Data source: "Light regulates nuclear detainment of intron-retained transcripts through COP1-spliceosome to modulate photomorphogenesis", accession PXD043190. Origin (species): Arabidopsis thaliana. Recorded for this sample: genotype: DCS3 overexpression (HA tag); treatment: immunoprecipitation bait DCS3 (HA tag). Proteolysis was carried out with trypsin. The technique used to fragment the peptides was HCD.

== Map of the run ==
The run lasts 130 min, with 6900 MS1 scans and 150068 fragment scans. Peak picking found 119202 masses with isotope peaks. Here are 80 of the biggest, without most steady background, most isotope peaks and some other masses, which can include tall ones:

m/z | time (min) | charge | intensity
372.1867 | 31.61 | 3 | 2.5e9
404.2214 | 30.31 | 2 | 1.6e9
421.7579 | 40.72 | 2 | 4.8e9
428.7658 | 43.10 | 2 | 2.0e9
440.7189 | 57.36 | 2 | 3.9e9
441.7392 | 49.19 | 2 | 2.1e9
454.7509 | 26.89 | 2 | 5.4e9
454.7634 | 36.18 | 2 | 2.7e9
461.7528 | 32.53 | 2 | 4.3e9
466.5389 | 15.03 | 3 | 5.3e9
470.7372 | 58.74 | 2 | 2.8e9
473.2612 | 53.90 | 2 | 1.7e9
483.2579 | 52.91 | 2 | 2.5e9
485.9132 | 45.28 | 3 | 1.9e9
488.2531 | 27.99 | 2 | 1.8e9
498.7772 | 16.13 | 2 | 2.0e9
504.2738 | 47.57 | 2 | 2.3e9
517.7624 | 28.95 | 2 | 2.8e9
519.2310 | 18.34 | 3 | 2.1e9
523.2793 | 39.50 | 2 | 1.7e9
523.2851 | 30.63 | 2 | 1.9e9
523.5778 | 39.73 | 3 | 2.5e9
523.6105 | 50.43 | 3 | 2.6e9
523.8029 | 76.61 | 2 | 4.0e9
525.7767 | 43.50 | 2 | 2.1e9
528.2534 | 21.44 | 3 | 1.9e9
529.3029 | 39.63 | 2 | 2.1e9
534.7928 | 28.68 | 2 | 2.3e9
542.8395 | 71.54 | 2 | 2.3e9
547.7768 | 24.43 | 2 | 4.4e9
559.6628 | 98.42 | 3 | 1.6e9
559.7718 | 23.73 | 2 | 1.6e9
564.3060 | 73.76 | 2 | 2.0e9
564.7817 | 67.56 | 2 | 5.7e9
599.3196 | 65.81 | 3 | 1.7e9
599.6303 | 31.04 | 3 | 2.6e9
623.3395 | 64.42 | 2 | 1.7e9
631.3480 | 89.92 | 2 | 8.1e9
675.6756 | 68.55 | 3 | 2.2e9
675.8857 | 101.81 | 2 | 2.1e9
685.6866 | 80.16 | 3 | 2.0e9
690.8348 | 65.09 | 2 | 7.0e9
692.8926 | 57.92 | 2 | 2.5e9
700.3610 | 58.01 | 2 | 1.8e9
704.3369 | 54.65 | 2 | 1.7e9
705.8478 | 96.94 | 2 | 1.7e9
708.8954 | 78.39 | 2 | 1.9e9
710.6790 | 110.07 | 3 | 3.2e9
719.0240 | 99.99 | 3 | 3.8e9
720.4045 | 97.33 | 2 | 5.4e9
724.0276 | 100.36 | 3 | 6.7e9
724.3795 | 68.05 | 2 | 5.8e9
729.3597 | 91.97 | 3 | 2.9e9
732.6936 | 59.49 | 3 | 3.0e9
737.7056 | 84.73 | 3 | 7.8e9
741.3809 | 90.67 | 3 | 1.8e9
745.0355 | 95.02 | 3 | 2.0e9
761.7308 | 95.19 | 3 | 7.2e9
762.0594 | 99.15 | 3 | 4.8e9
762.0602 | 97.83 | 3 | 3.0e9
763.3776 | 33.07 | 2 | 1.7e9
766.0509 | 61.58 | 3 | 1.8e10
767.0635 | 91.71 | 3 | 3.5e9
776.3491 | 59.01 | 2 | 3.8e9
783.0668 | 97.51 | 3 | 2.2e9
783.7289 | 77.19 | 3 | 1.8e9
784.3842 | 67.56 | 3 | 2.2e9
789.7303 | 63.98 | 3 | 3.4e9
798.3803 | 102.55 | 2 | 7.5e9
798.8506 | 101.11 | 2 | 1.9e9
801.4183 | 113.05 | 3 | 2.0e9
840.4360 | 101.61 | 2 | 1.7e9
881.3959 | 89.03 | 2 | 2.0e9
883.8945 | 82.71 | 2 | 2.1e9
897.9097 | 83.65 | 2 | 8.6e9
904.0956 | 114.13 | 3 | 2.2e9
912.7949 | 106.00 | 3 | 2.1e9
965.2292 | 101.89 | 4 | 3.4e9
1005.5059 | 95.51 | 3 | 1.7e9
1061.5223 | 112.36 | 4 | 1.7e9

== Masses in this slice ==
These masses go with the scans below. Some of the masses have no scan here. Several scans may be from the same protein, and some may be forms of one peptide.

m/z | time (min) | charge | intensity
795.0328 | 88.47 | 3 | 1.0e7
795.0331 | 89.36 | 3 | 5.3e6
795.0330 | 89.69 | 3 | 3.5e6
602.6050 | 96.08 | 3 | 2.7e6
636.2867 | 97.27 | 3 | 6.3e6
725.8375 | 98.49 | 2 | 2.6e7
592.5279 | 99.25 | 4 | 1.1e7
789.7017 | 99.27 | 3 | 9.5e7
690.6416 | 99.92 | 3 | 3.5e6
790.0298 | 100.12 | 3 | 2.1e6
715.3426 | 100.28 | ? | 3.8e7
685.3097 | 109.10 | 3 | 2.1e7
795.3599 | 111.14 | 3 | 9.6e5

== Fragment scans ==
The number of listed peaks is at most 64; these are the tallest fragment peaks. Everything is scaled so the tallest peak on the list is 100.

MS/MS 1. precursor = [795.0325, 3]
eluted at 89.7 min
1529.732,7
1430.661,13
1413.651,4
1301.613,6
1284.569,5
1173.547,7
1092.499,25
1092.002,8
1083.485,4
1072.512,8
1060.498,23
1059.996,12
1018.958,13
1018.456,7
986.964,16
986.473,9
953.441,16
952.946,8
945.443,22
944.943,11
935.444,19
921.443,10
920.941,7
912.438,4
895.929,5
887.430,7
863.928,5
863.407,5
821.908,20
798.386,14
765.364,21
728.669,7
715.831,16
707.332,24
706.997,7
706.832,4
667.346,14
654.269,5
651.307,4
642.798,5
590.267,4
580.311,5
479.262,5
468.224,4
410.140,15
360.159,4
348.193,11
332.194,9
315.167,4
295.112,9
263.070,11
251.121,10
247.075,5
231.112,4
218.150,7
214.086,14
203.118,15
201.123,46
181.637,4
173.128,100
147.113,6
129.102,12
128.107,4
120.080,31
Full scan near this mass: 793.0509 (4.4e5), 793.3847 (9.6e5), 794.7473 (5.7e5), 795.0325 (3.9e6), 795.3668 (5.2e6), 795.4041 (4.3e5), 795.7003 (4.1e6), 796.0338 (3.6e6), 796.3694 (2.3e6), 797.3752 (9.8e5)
Candidates, best first:
1. TVFM(+15.99)DMLVEQTHHMSTFNAK, fairly high, 95%
Protein: 110 kDa U5 small nuclear ribonucleoprotein component CLO (CLO, Q9LNC5)
Ion assignments: y1+ = 147.113, y2+ = 218.150, y3+ = 332.194, y4+ = 479.262, y5+ = 580.311, y6+ = 667.346, y7+ = 798.386, y8+ = 935.444, y8++ = 468.224, y9+ = 1072.512, y10+ = 1173.547, y11+ = 1301.613, y11++ = 651.307, y12+ = 1430.661, y12++ = 715.831, y13+ = 1529.732, y13++ = 765.364, y14++ = 821.908, y15++ = 887.430, y16++ = 944.943, y17++ = 1018.456, y18++ = 1092.002, b2+ = 201.123, b3+ = 348.193, b8+ = 953.441, b18++ = 1083.485, y1-H2O+ = 129.102, y3-NH3+ = 315.167, y11-NH3+ = 1284.569, y11-NH3++ = 642.798, y12-H2O++ = 706.832, y18-CH4SO++ = 1059.996, a2+ = 173.128, int. DM = 247.075, int. M(+15.99)D = 263.070, int. FM(+15.99) = 295.112, int. DML = 360.159, int. FM(+15.99)D = 410.140, imm(F) = 120.080, y16++ iso1 = 945.443, y17++ iso1 = 1018.958, y18-CH4SO++ iso1 = 1060.498

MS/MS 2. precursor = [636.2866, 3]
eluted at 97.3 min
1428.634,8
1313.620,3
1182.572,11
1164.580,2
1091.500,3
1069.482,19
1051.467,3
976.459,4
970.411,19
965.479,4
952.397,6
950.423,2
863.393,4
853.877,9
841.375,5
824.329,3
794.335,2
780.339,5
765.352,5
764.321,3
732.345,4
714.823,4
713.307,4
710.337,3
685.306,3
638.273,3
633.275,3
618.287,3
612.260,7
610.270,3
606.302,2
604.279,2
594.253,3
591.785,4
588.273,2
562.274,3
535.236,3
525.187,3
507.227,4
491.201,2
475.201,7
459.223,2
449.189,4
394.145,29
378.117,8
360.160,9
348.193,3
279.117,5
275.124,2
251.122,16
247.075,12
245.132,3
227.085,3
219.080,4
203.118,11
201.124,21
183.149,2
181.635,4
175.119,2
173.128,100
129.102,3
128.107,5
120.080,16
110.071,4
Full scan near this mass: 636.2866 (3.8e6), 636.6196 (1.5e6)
Against scan 1, this peptide measures about 476.24 Da lighter. Recurring here: that scan's b2+ and b3+. Shifted by that mass, divided by the ion's charge: scan 1's y17++ to 780.339 (y13++ here), y18++ to 853.877 (y14++ here).
Candidates, best first:
1. TVFMDMLVEQTHHMST, high, 99%
Protein: 110 kDa U5 small nuclear ribonucleoprotein component CLO (CLO, Q9LNC5)
Ion assignments: y4+ = 475.201, y5+ = 612.260, y6+ = 713.307, y7+ = 841.375, y8+ = 970.411, y9+ = 1069.482, y9++ = 535.236, y10+ = 1182.572, y10++ = 591.785, y11+ = 1313.620, y12+ = 1428.634, y12++ = 714.823, y13++ = 780.339, y14++ = 853.877, b2+ = 201.124, b3+ = 348.193, b5+ = 594.253, y7-NH3+ = 824.329, y8-H2O+ = 952.397, y9-H2O+ = 1051.467, a2+ = 173.128, int. MS = 219.080, int. ML = 245.132, int. MD = 247.075, int. FM-CO = 251.122, int. FM = 279.117, int. DML = 360.160, int. MDM = 378.117, int. FMD = 394.145, int. MDML = 491.201, int. FMDM = 525.187, imm(H) = 110.071, imm(F) = 120.080

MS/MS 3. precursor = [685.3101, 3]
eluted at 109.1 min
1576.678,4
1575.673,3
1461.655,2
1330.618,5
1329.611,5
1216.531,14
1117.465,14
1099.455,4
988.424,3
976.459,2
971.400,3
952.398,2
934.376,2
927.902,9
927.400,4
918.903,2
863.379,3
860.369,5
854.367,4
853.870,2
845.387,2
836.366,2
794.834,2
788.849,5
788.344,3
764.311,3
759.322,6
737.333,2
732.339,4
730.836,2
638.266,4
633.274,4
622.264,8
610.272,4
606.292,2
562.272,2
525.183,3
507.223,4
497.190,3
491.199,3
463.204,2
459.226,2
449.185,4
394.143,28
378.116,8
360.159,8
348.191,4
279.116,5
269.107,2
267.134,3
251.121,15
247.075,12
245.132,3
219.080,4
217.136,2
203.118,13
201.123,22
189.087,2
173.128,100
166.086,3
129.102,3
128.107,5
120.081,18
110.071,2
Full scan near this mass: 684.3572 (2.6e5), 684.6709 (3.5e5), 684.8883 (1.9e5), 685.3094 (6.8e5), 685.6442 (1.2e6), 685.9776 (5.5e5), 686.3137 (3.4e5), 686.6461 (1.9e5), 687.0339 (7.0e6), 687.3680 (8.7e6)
Compared with scan 2, this peptide measures about 147.07 Da heavier. Shared peaks include that scan's b2+ and b3+. Moved by the same mass: that scan's y4+ to 622.264 (y5+ here), y5+ to 759.322 (y6+ here), y6+ to 860.369 (y7+ here), y7+ to 988.424 (y8+ here), y8+ to 1117.465 (y9+ here).
Candidates, best first:
1. TVFMDMLVEQTHHMSTF, high, 99%
Protein: 110 kDa U5 small nuclear ribonucleoprotein component CLO (CLO, Q9LNC5)
Ion assignments: y1+ = 166.086, y2+ = 267.134, y5+ = 622.264, y6+ = 759.322, y7+ = 860.369, y8+ = 988.424, y9+ = 1117.465, y10+ = 1216.531, y11+ = 1329.611, y12++ = 730.836, y13+ = 1575.673, y13++ = 788.344, y14++ = 853.870, y15++ = 927.400, b2+ = 201.123, b3+ = 348.191, y8-NH3+ = 971.400, y9-H2O+ = 1099.455, y15-NH3++ = 918.903, a2+ = 173.128, int. ST = 189.087, int. ML-CO = 217.136, int. MS = 219.080, int. ML = 245.132, int. MD = 247.075, int. FM-CO = 251.121, int. HM = 269.107, int. FM = 279.116, int. DML = 360.159, int. MDM = 378.116, int. FMD = 394.143, int. DMLV = 459.226, int. MDML = 491.199, int. FMDM = 525.183, imm(H) = 110.071, imm(F) = 120.081, y13++ iso1 = 788.849, y11+ iso1 = 1330.618, y13+ iso1 = 1576.678

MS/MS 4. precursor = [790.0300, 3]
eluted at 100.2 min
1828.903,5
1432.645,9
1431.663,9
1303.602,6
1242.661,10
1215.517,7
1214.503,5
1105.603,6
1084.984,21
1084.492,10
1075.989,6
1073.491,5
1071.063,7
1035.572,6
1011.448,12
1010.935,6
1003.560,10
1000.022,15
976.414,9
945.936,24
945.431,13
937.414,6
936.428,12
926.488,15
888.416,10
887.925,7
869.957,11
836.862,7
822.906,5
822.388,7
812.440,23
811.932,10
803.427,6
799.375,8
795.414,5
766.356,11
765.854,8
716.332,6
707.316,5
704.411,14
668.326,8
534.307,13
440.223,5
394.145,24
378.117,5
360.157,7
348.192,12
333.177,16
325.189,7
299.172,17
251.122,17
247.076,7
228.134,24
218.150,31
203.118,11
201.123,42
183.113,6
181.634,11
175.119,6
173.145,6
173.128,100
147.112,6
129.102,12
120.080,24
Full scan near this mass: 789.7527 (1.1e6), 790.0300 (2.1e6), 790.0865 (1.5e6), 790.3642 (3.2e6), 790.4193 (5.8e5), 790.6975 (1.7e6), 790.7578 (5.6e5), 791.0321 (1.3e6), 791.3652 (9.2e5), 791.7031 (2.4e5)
Compared with scan 1, this peptide measures about 15.01 Da lighter. Recurring here: scan 1's b2+, b3+, y1+ and y2+. Moved by the same mass, divided by the ion's charge: scan 1's b18++ to 1075.989, y17++ to 1010.935, y18++ to 1084.492.
Candidates, best first:
1. TVFMDMLVEQTHHMSTFN(+0.98)AK, high, 99%
Protein: 110 kDa U5 small nuclear ribonucleoprotein component CLO (CLO, Q9LNC5)
Ion assignments: y1+ = 147.112, y2+ = 218.150, y3+ = 333.177, y6+ = 668.326, y7+ = 799.375, y8+ = 936.428, y9+ = 1073.491, y12++ = 716.332, y13++ = 765.854, y14++ = 822.388, y15++ = 887.925, y16++ = 945.431, y17++ = 1010.935, y18++ = 1084.492, b2+ = 201.123, b3+ = 348.192, b12+ = 1432.645, b18++ = 1075.989, y1-H2O+ = 129.102, y12-H2O++ = 707.316, b2-H2O+ = 183.113, a2+ = 173.128, int. MD = 247.076, int. DML = 360.157, int. MDM = 378.117, int. FMD = 394.145, imm(F) = 120.080, y13++ iso1 = 766.356, y16++ iso1 = 945.936, y18++ iso1 = 1084.984

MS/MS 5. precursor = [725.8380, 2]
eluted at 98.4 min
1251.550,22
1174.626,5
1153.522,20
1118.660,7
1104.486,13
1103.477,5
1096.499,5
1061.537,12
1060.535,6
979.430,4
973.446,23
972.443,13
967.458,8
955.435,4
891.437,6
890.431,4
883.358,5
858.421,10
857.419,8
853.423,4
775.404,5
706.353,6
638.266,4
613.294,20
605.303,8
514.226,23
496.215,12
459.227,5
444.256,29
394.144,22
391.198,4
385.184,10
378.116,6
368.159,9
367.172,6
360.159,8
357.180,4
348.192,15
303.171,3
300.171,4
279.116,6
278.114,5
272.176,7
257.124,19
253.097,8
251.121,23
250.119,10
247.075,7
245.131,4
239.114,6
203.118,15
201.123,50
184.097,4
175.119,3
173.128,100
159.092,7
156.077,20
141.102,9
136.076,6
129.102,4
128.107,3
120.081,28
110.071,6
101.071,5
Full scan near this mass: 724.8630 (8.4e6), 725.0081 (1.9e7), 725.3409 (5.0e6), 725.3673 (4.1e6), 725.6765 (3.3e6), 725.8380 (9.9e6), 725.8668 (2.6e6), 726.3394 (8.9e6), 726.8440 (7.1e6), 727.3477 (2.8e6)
Compared with scan 2, this peptide measures about 456.18 Da lighter. The peaks in common include that scan's b2+ and b3+. Shifted by that mass: that scan's y6+ to 257.124 (y2+ here), y8+ to 514.226 (y4+ here), y9+ to 613.294 (y5+ here), y12+ to 972.443 (y8+ here).
Candidates, best first:
1. TVFMDMLVEQTH, high, 99%
Protein: 110 kDa U5 small nuclear ribonucleoprotein component CLO (CLO, Q9LNC5) (or a close relative)
Ion assignments: y1+ = 156.077, y2+ = 257.124, y3+ = 385.184, y4+ = 514.226, y5+ = 613.294, y7+ = 857.419, y8+ = 972.443, y9+ = 1103.477, b2+ = 201.123, b3+ = 348.192, y2-H2O+ = 239.114, y3-H2O+ = 367.172, y3-NH3+ = 368.159, y4-H2O+ = 496.215, a2+ = 173.128, int. ML = 245.131, int. MD = 247.075, int. FM-CO = 251.121, int. FM = 279.116, int. DML = 360.159, int. MDM = 378.116, int. FMD = 394.144, int. DMLV = 459.227, imm(Q) = 101.071, imm(H) = 110.071, imm(F) = 120.081

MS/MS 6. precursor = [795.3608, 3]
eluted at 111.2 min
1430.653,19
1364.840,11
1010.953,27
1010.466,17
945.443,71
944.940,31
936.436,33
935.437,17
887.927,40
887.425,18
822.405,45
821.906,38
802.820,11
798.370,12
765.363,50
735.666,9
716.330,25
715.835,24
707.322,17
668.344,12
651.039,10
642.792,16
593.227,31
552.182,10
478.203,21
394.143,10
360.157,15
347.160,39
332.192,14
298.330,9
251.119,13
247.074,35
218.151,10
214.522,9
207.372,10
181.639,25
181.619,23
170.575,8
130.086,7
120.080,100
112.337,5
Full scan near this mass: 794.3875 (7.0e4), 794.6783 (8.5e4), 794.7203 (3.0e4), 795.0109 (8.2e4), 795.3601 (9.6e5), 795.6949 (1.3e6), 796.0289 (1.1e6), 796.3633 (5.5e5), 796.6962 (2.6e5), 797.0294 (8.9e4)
Candidates, best first: unassigned

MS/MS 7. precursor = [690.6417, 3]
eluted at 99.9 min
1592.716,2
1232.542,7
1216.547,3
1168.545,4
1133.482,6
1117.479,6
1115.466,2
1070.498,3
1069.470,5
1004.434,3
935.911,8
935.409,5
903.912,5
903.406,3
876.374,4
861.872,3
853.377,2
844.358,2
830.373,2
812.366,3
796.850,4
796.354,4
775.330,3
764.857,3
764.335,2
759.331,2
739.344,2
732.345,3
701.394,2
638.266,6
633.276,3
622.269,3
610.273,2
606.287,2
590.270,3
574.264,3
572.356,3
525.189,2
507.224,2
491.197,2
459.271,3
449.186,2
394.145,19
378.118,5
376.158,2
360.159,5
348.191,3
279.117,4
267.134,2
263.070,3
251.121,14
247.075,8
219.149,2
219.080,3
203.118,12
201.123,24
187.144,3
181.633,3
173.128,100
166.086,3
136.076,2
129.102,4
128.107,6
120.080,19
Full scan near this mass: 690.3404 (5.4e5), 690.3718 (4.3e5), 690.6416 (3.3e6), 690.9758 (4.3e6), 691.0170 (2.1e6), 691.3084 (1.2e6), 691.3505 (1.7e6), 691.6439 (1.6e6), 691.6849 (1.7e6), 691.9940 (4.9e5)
Relative to scan 3, the neutral mass is about 15.99 Da heavier. Recurring here: that scan's b2+, b3+, y1+ and y2+. Moved by the same mass: that scan's y5+ to 638.266, y6+ to 775.330, y7+ to 876.374, y8+ to 1004.434, y9+ to 1133.482.
Candidates, best first:
1. TVFMDMLVEQTHHM(+15.99)STF, fairly high, 90%
2. TVFMDMLVEQTHH(+15.99)MSTF, very low, 5%
Protein: 110 kDa U5 small nuclear ribonucleoprotein component CLO (CLO, Q9LNC5)
Ion assignments for the first candidate: y1+ = 166.086, y2+ = 267.134, y5+ = 638.266, y6+ = 775.330, y7+ = 876.374, y8+ = 1004.434, y9+ = 1133.482, y10+ = 1232.542, y13++ = 796.354, y14++ = 861.872, y15++ = 935.409, b2+ = 201.123, b3+ = 348.191, y5-CH4SO+ = 574.264, y9-CH4SO+ = 1069.470, y9-H2O+ = 1115.466, y10-CH4SO+ = 1168.545, y15-CH4SO++ = 903.406, a2+ = 173.128, int. MD-CO = 219.080, int. MD = 247.075, int. FM-CO = 251.121, int. FM = 279.117, int. DML = 360.159, int. MDM = 378.118, int. FMD = 394.145, int. FMDM = 525.189, imm(F) = 120.080, y13++ iso1 = 796.850, y15-CH4SO++ iso1 = 903.912, y15++ iso1 = 935.911

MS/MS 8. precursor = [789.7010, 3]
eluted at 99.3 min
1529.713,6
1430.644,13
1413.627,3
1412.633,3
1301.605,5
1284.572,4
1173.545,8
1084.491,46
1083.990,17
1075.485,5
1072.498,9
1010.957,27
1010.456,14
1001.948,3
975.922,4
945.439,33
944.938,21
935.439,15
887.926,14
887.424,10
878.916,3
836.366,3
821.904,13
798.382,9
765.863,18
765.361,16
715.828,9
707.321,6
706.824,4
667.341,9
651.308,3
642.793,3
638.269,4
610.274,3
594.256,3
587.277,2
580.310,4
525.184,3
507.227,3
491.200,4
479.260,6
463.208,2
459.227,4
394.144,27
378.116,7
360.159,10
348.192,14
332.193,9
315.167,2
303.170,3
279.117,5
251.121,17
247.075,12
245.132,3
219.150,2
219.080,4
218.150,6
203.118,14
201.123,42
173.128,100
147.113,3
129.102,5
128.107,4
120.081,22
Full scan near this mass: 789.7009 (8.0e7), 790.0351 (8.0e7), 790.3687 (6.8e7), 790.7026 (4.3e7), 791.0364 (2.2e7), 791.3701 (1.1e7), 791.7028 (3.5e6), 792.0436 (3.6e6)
Relative to scan 4, this peptide measures about 0.99 Da lighter. The peaks in common include that scan's b2+, b3+, y1+ and y2+. Moved by the same mass, divided by the ion's charge: scan 4's b18++ to 1075.485, y3+ to 332.193, y6+ to 667.341, y7+ to 798.382, y8+ to 935.439.
Candidates, best first:
1. TVFMDMLVEQTHHMSTFNAK, high, 99%
Protein: 110 kDa U5 small nuclear ribonucleoprotein component CLO (CLO, Q9LNC5)
Ion assignments: y1+ = 147.113, y2+ = 218.150, y3+ = 332.193, y4+ = 479.260, y5+ = 580.310, y6+ = 667.341, y7+ = 798.382, y8+ = 935.439, y9+ = 1072.498, y10+ = 1173.545, y10++ = 587.277, y11+ = 1301.605, y11++ = 651.308, y12+ = 1430.644, y12++ = 715.828, y13+ = 1529.713, y13++ = 765.361, y14++ = 821.904, y15++ = 887.424, y17++ = 1010.456, y18++ = 1083.990, b2+ = 201.123, b3+ = 348.192, b5+ = 594.256, b18++ = 1075.485, y1-H2O+ = 129.102, y3-NH3+ = 315.167, y11-NH3+ = 1284.572, y11-NH3++ = 642.793, y12-H2O+ = 1412.633, y12-NH3+ = 1413.627, y12-H2O++ = 706.824, y12-NH3++ = 707.321, y15-NH3++ = 878.916, y17-NH3++ = 1001.948, a2+ = 173.128, int. MS = 219.080, int. ML = 245.132, int. MD = 247.075, int. FM-CO = 251.121, int. FM = 279.117, int. DML = 360.159, int. MDM = 378.116, int. FMD = 394.144, int. DMLV = 459.227, int. MDML = 491.200, int. FMDM = 525.184, imm(F) = 120.081, y13++ iso1 = 765.863, y15++ iso1 = 887.926, y17++ iso1 = 1010.957

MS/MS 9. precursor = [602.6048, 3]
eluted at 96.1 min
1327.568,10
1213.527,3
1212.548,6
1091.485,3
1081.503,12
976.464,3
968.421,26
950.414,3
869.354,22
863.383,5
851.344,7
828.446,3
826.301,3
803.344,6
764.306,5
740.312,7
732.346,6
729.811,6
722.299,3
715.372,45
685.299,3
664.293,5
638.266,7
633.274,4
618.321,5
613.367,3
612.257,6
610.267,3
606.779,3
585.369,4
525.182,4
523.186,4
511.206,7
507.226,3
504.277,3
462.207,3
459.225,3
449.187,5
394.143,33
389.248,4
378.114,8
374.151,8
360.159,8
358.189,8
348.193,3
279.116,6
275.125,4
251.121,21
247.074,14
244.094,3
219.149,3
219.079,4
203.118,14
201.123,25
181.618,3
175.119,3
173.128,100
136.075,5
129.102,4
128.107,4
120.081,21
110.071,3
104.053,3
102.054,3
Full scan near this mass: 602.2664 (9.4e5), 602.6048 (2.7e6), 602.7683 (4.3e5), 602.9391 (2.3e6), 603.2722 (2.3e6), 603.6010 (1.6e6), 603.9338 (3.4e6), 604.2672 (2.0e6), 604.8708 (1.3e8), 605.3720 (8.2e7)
Compared with scan 2, this peptide measures about 101.05 Da lighter. Shared peaks include that scan's b2+ and b3+. Shifted by that mass: that scan's y4+ to 374.151 (y3+ here), y5+ to 511.206 (y4+ here), y6+ to 612.257 (y5+ here), y7+ to 740.312 (y6+ here), y8+ to 869.354 (y7+ here).
Candidates, best first:
1. TVFMDMLVEQTHHMS, high, 99%
Protein: 110 kDa U5 small nuclear ribonucleoprotein component CLO (CLO, Q9LNC5)
Ion assignments: y3+ = 374.151, y4+ = 511.206, y5+ = 612.257, y6+ = 740.312, y7+ = 869.354, y8+ = 968.421, y9+ = 1081.503, y10+ = 1212.548, y10++ = 606.779, y11+ = 1327.568, y11++ = 664.293, y12++ = 729.811, y13++ = 803.344, b2+ = 201.123, b3+ = 348.193, y2-H2O+ = 219.079, y6-H2O+ = 722.299, y7-H2O+ = 851.344, y8-H2O+ = 950.414, a2+ = 173.128, int. MD = 247.074, int. FM-CO = 251.121, int. HH = 275.125, int. FM = 279.116, int. DML = 360.159, int. MDM = 378.114, int. FMD = 394.143, int. DMLV = 459.225, int. FMDM = 525.182, imm(E) = 102.054, imm(M) = 104.053, imm(H) = 110.071, imm(F) = 120.081

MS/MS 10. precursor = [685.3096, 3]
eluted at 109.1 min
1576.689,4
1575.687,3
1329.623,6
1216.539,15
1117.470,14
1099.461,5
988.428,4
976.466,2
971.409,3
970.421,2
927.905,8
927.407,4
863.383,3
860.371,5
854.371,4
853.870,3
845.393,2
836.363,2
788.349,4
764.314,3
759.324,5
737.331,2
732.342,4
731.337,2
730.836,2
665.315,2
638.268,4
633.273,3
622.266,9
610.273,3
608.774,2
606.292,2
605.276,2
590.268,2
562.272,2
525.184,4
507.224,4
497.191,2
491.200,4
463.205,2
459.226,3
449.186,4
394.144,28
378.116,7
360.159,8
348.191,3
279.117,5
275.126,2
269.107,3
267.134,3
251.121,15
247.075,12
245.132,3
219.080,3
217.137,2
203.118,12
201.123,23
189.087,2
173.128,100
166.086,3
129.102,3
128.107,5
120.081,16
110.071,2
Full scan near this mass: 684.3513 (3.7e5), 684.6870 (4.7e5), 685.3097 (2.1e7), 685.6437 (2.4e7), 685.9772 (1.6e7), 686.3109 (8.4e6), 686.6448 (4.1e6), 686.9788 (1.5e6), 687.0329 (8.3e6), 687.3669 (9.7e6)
Same precursor as scan 3 and at about the same time. Shared peaks include that scan's y9+, y10+, y11+, y12++, y13+, y13++, y14++ and y15++.
Candidates, best first:
1. TVFMDMLVEQTHHMSTF, high, 99%
Protein: 110 kDa U5 small nuclear ribonucleoprotein component CLO (CLO, Q9LNC5)
Ion assignments: y1+ = 166.086, y2+ = 267.134, y5+ = 622.266, y6+ = 759.324, y7+ = 860.371, y8+ = 988.428, y9+ = 1117.470, y10+ = 1216.539, y10++ = 608.774, y11+ = 1329.623, y11++ = 665.315, y12++ = 730.836, y13+ = 1575.687, y13++ = 788.349, y14++ = 853.870, y15++ = 927.407, b2+ = 201.123, b3+ = 348.191, y8-H2O+ = 970.421, y8-NH3+ = 971.409, y9-H2O+ = 1099.461, a2+ = 173.128, int. ST = 189.087, int. ML-CO = 217.137, int. MS = 219.080, int. ML = 245.132, int. MD = 247.075, int. FM-CO = 251.121, int. HM = 269.107, int. HH = 275.126, int. FM = 279.117, int. DML = 360.159, int. MDM = 378.116, int. FMD = 394.144, int. DMLV = 459.226, int. MDML = 491.200, int. FMDM = 525.184, imm(H) = 110.071, imm(F) = 120.081, y12++ iso1 = 731.337, y14++ iso1 = 854.371, y15++ iso1 = 927.905, y13+ iso1 = 1576.689

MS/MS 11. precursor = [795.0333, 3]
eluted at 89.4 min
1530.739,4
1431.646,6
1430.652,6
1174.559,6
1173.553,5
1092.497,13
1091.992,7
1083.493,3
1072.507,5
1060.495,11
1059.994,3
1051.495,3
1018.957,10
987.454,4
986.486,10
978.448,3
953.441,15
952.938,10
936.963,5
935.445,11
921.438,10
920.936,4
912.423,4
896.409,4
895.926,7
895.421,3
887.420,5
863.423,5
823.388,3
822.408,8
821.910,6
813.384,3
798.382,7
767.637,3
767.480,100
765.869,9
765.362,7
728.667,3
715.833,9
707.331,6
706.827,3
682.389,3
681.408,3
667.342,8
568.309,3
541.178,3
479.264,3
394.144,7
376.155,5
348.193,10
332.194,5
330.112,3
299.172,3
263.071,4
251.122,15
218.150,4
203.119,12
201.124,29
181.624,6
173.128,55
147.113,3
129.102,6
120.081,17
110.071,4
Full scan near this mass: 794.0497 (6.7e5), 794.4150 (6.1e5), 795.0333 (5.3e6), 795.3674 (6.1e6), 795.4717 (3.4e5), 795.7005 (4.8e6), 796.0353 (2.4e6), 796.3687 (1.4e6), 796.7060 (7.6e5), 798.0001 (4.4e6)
The same precursor as scan 1 and at about the same time. A modification may sit on another residue here, which would move the fragments between the two sites. Recurring here: scan 1's y8+, y9+, y10+, y12+, y12++, y13++, y14++ and y18++.
Candidates, best first:
1. TVFMDM(+15.99)LVEQTHHMSTFNAK, fairly high, 90%
2. TVFM(+15.99)DMLVEQTHHMSTFNAK, very low, 10%
Protein: 110 kDa U5 small nuclear ribonucleoprotein component CLO (CLO, Q9LNC5)
Ion assignments for the first candidate: y1+ = 147.113, y2+ = 218.150, y3+ = 332.194, y4+ = 479.264, y6+ = 667.342, y7+ = 798.382, y8+ = 935.445, y9+ = 1072.507, y10+ = 1173.553, y12+ = 1430.652, y12++ = 715.833, y13++ = 765.362, y14++ = 821.910, y15++ = 895.421, y18++ = 1091.992, b2+ = 201.124, b3+ = 348.193, b8+ = 953.441, b16++ = 952.938, b18++ = 1083.493, y1-H2O+ = 129.102, y12-H2O++ = 706.827, y14-NH3++ = 813.384, y15-CH4SO++ = 863.423, y18-CH4SO++ = 1059.994, b12-NH3+ = 1431.646, a2+ = 173.128, int. DM(+15.99) = 263.071, int. DM(+15.99)L = 376.155, int. FMD = 394.144, int. FMDM(+15.99) = 541.178, imm(H) = 110.071, imm(F) = 120.081, y13++ iso1 = 765.869, y14++ iso1 = 822.408, y15++ iso1 = 895.926, y18++ iso1 = 1092.497, y10+ iso1 = 1174.559

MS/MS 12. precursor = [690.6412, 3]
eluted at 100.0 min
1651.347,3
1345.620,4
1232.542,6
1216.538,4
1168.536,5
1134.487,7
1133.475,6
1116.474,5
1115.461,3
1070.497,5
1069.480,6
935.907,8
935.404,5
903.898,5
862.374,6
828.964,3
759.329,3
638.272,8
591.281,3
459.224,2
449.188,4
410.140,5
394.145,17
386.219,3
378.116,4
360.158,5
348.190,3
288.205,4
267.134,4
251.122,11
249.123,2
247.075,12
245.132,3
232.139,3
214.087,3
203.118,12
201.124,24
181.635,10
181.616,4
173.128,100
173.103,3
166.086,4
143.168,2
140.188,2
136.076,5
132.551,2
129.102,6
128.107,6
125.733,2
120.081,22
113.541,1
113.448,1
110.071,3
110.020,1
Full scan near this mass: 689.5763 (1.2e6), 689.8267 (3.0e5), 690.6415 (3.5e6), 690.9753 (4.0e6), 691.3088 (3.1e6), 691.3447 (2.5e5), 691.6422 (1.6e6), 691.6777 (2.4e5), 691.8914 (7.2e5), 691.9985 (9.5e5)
The same precursor as scan 7 and at about the same time. Recurring here: that scan's b2+, b3+, y1+, y2+, y9+, y10+ and y15++.
Candidates, best first:
1. TVFMDMLVEQTHHM(+15.99)STF, fairly high, 90%
2. TVFMDMLVEQTHH(+15.99)MSTF, very low, 10%
Protein: 110 kDa U5 small nuclear ribonucleoprotein component CLO (CLO, Q9LNC5)
Ion assignments for the first candidate: y1+ = 166.086, y2+ = 267.134, y9+ = 1133.475, y10+ = 1232.542, y11+ = 1345.620, y15++ = 935.404, b2+ = 201.124, b3+ = 348.190, y2-H2O+ = 249.123, y9-H2O+ = 1115.461, y10-CH4SO+ = 1168.536, a2+ = 173.128, int. ML = 245.132, int. MD = 247.075, int. DML = 360.158, int. MDM = 378.116, int. FMD = 394.145, imm(H) = 110.071, imm(F) = 120.081, y15++ iso1 = 935.907, y9+ iso1 = 1134.487

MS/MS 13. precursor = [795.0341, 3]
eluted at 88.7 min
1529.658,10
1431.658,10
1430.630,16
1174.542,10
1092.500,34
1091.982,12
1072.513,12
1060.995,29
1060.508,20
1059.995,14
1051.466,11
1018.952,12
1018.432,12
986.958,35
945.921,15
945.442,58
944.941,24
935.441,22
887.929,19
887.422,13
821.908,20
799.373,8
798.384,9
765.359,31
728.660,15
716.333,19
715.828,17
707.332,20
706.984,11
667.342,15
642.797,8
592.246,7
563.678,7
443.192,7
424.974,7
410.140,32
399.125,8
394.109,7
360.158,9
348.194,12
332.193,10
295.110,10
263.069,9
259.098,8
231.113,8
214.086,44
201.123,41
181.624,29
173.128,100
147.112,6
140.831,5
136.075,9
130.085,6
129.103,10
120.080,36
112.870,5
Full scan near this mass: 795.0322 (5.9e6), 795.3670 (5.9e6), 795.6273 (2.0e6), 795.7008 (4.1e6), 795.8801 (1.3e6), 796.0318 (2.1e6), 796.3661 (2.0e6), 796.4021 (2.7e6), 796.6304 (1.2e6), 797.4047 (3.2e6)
Same precursor as scan 11. A modification may sit on another residue here, which would move the fragments between the two sites. Recurring here: scan 11's y7+, y8+, y9+, y12+, y12++, y13++, y14++ and y18++.
Candidates, best first:
1. TVFM(+15.99)DMLVEQTHHMSTFNAK, high, 99%
Protein: 110 kDa U5 small nuclear ribonucleoprotein component CLO (CLO, Q9LNC5)
Ion assignments: y1+ = 147.112, y3+ = 332.193, y6+ = 667.342, y7+ = 798.384, y8+ = 935.441, y9+ = 1072.513, y12+ = 1430.630, y12++ = 715.828, y13++ = 765.359, y14++ = 821.908, y15++ = 887.422, y16++ = 944.941, y18++ = 1091.982, b2+ = 201.123, b3+ = 348.194, y1-H2O+ = 129.103, y1-NH3+ = 130.085, y11-NH3++ = 642.797, y18-CH4SO++ = 1059.995, b5-H2O+ = 592.246, a2+ = 173.128, int. M(+15.99)D = 263.069, int. FM(+15.99) = 295.110, int. DML = 360.158, int. M(+15.99)DM = 394.109, int. FM(+15.99)D = 410.140, imm(F) = 120.080, y12++ iso1 = 716.333, y15++ iso1 = 887.929

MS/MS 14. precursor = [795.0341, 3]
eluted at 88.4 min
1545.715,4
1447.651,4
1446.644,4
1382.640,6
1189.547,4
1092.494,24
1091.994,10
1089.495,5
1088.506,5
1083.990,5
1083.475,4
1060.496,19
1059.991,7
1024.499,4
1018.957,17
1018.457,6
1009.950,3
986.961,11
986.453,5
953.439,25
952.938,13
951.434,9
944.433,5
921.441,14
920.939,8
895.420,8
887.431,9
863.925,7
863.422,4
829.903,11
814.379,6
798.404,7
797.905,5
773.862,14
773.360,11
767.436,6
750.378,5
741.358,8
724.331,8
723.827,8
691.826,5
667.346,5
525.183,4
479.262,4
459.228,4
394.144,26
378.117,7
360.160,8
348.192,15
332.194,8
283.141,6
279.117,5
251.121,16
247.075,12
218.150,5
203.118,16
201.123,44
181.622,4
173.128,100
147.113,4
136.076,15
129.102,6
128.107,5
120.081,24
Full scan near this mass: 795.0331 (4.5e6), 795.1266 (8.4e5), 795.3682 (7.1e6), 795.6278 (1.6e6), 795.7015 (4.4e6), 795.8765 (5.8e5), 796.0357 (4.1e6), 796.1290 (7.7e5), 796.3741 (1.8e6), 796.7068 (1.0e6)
Same precursor as scan 13 and at about the same time. A modification may sit on another residue here, which would move the fragments between the two sites. The peaks in common include that scan's b2+, b3+, y1+, y3+, y6+ and y18++.
Candidates, best first:
1. TVFMDMLVEQTHHM(+15.99)STFNAK, high, 99%
Protein: 110 kDa U5 small nuclear ribonucleoprotein component CLO (CLO, Q9LNC5)
Ion assignments: y1+ = 147.113, y2+ = 218.150, y3+ = 332.194, y4+ = 479.262, y6+ = 667.346, y7+ = 814.379, y8+ = 951.434, y9+ = 1088.506, y10+ = 1189.547, y12+ = 1446.644, y12++ = 723.827, y13+ = 1545.715, y13++ = 773.360, y14++ = 829.903, y15++ = 895.420, y17++ = 1018.457, y18++ = 1091.994, b2+ = 201.123, b3+ = 348.192, b18++ = 1083.475, y1-H2O+ = 129.102, y7-CH4SO+ = 750.378, y9-CH4SO+ = 1024.499, y12-CH4SO+ = 1382.640, y12-CH4SO++ = 691.826, y13-CH4SO++ = 741.358, y14-CH4SO++ = 797.905, y15-CH4SO++ = 863.422, y16-NH3++ = 944.433, y17-CH4SO++ = 986.453, y17-NH3++ = 1009.950, y18-CH4SO++ = 1059.991, a2+ = 173.128, int. MD = 247.075, int. FM-CO = 251.121, int. FM = 279.117, int. DML = 360.160, int. MDM = 378.117, int. FMD = 394.144, int. DMLV = 459.228, int. FMDM = 525.183, imm(F) = 120.081, y12++ iso1 = 724.331, y13++ iso1 = 773.862, y14-CH4SO++ iso1 = 798.404, y15-CH4SO++ iso1 = 863.925, y17-CH4SO++ iso1 = 986.961, y18++ iso1 = 1092.494, y12+ iso1 = 1447.651

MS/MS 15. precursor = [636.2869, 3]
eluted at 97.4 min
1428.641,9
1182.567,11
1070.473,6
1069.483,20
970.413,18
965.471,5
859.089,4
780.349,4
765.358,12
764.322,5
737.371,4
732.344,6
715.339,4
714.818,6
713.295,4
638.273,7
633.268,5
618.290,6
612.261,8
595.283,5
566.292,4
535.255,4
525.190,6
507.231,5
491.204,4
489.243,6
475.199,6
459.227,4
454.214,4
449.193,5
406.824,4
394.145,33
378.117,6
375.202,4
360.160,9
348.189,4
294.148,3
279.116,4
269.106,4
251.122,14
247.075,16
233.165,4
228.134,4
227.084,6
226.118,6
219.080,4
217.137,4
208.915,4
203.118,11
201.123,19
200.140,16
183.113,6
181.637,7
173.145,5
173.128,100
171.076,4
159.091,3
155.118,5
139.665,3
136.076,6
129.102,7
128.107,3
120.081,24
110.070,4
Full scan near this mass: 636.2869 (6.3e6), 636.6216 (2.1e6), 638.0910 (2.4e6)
The same precursor as scan 2 and at about the same time. Shared peaks include that scan's y5+, y6+, y8+, y9+, y10+, y12+, y12++ and y13++.
Candidates, best first:
1. TVFMDMLVEQTHHMST, high, 99%
Protein: 110 kDa U5 small nuclear ribonucleoprotein component CLO (CLO, Q9LNC5)
Ion assignments: y4+ = 475.199, y5+ = 612.261, y6+ = 713.295, y8+ = 970.413, y9+ = 1069.483, y10+ = 1182.567, y12+ = 1428.641, y12++ = 714.818, y13++ = 780.349, b2+ = 201.123, b3+ = 348.189, b2-H2O+ = 183.113, a2+ = 173.128, int. MS = 219.080, int. MD = 247.075, int. FM-CO = 251.122, int. HM = 269.106, int. FM = 279.116, int. DML = 360.160, int. MDM = 378.117, int. FMD = 394.145, int. DMLV = 459.227, int. MDML = 491.204, int. FMDM = 525.190, imm(H) = 110.070, imm(F) = 120.081

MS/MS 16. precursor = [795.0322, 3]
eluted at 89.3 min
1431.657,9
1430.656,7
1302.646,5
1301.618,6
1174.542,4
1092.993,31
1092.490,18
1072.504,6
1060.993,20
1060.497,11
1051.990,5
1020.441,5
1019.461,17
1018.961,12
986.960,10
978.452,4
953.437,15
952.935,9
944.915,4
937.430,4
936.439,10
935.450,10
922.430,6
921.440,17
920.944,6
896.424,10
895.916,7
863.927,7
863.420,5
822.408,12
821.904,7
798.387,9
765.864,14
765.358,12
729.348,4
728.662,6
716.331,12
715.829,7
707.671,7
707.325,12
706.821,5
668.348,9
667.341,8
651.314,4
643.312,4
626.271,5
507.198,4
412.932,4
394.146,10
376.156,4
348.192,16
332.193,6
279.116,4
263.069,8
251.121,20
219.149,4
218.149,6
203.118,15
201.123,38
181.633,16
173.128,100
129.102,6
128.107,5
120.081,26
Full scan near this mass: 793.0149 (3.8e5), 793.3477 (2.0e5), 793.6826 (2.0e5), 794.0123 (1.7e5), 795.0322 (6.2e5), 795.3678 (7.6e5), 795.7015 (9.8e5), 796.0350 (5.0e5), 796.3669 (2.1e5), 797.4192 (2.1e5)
The same precursor as scan 1 and at about the same time. A modification may sit on another residue here, which would move the fragments between the two sites. The peaks in common include that scan's y8+, y9+, y11+, y11++, y12+, y12++, y13++ and y14++.
Candidates, best first:
1. TVFMDM(+15.99)LVEQTHHMSTFNAK, fairly high, 85%
2. TVFM(+15.99)DMLVEQTHHMSTFNAK, very low, 10%
Protein: 110 kDa U5 small nuclear ribonucleoprotein component CLO (CLO, Q9LNC5)
Ion assignments for the first candidate: y2+ = 218.149, y3+ = 332.193, y6+ = 667.341, y7+ = 798.387, y8+ = 935.450, y9+ = 1072.504, y11+ = 1301.618, y11++ = 651.314, y12+ = 1430.656, y12++ = 715.829, y13++ = 765.358, y14++ = 821.904, b2+ = 201.123, b3+ = 348.192, b8+ = 953.437, b16++ = 952.935, y1-H2O+ = 129.102, y12-H2O++ = 706.821, y12-NH3++ = 707.325, b12-NH3++ = 716.331, a2+ = 173.128, int. FM-CO = 251.121, int. DM(+15.99) = 263.069, int. FM = 279.116, int. DM(+15.99)L = 376.156, int. FMD = 394.146, int. MDM(+15.99)L = 507.198, imm(F) = 120.081, y13++ iso1 = 765.864, y14++ iso1 = 822.408, y12+ iso1 = 1431.657

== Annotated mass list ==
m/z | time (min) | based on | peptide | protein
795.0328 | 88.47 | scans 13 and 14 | TVFMDMLVEQTHHM(+15.99)STFNAK | CLO
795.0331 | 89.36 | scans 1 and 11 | TVFM(+15.99)DMLVEQTHHMSTFNAK | CLO
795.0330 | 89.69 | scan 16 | TVFMDM(+15.99)LVEQTHHMSTFNAK (site uncertain) | CLO
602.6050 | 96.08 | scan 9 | TVFMDMLVEQTHHMS | CLO
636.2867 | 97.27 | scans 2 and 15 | TVFMDMLVEQTHHMST | CLO
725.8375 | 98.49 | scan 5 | TVFMDMLVEQTH | CLO (or a close relative)
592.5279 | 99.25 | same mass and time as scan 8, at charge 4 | TVFMDMLVEQTHHMSTFNAK | CLO
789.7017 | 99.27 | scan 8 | TVFMDMLVEQTHHMSTFNAK | CLO
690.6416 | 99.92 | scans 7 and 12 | TVFMDMLVEQTHHM(+15.99)STF (site uncertain) | CLO
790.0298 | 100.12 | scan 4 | TVFMDMLVEQTHHMSTFN(+0.98)AK | CLO
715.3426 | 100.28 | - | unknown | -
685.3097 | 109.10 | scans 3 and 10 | TVFMDMLVEQTHHMSTF | CLO
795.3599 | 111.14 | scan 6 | unknown | -

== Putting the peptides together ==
- Scans 1, 2, 3, 4, 5, 7, 8, 9, 10, 11, 12, 13, 14, 15 and 16: 5 peptides of 110 kDa U5 small nuclear ribonucleoprotein component CLO (CLO, Q9LNC5). These scans cover residues 152-171 of its 987 residues. 1 of the peptides could also come from a close relative.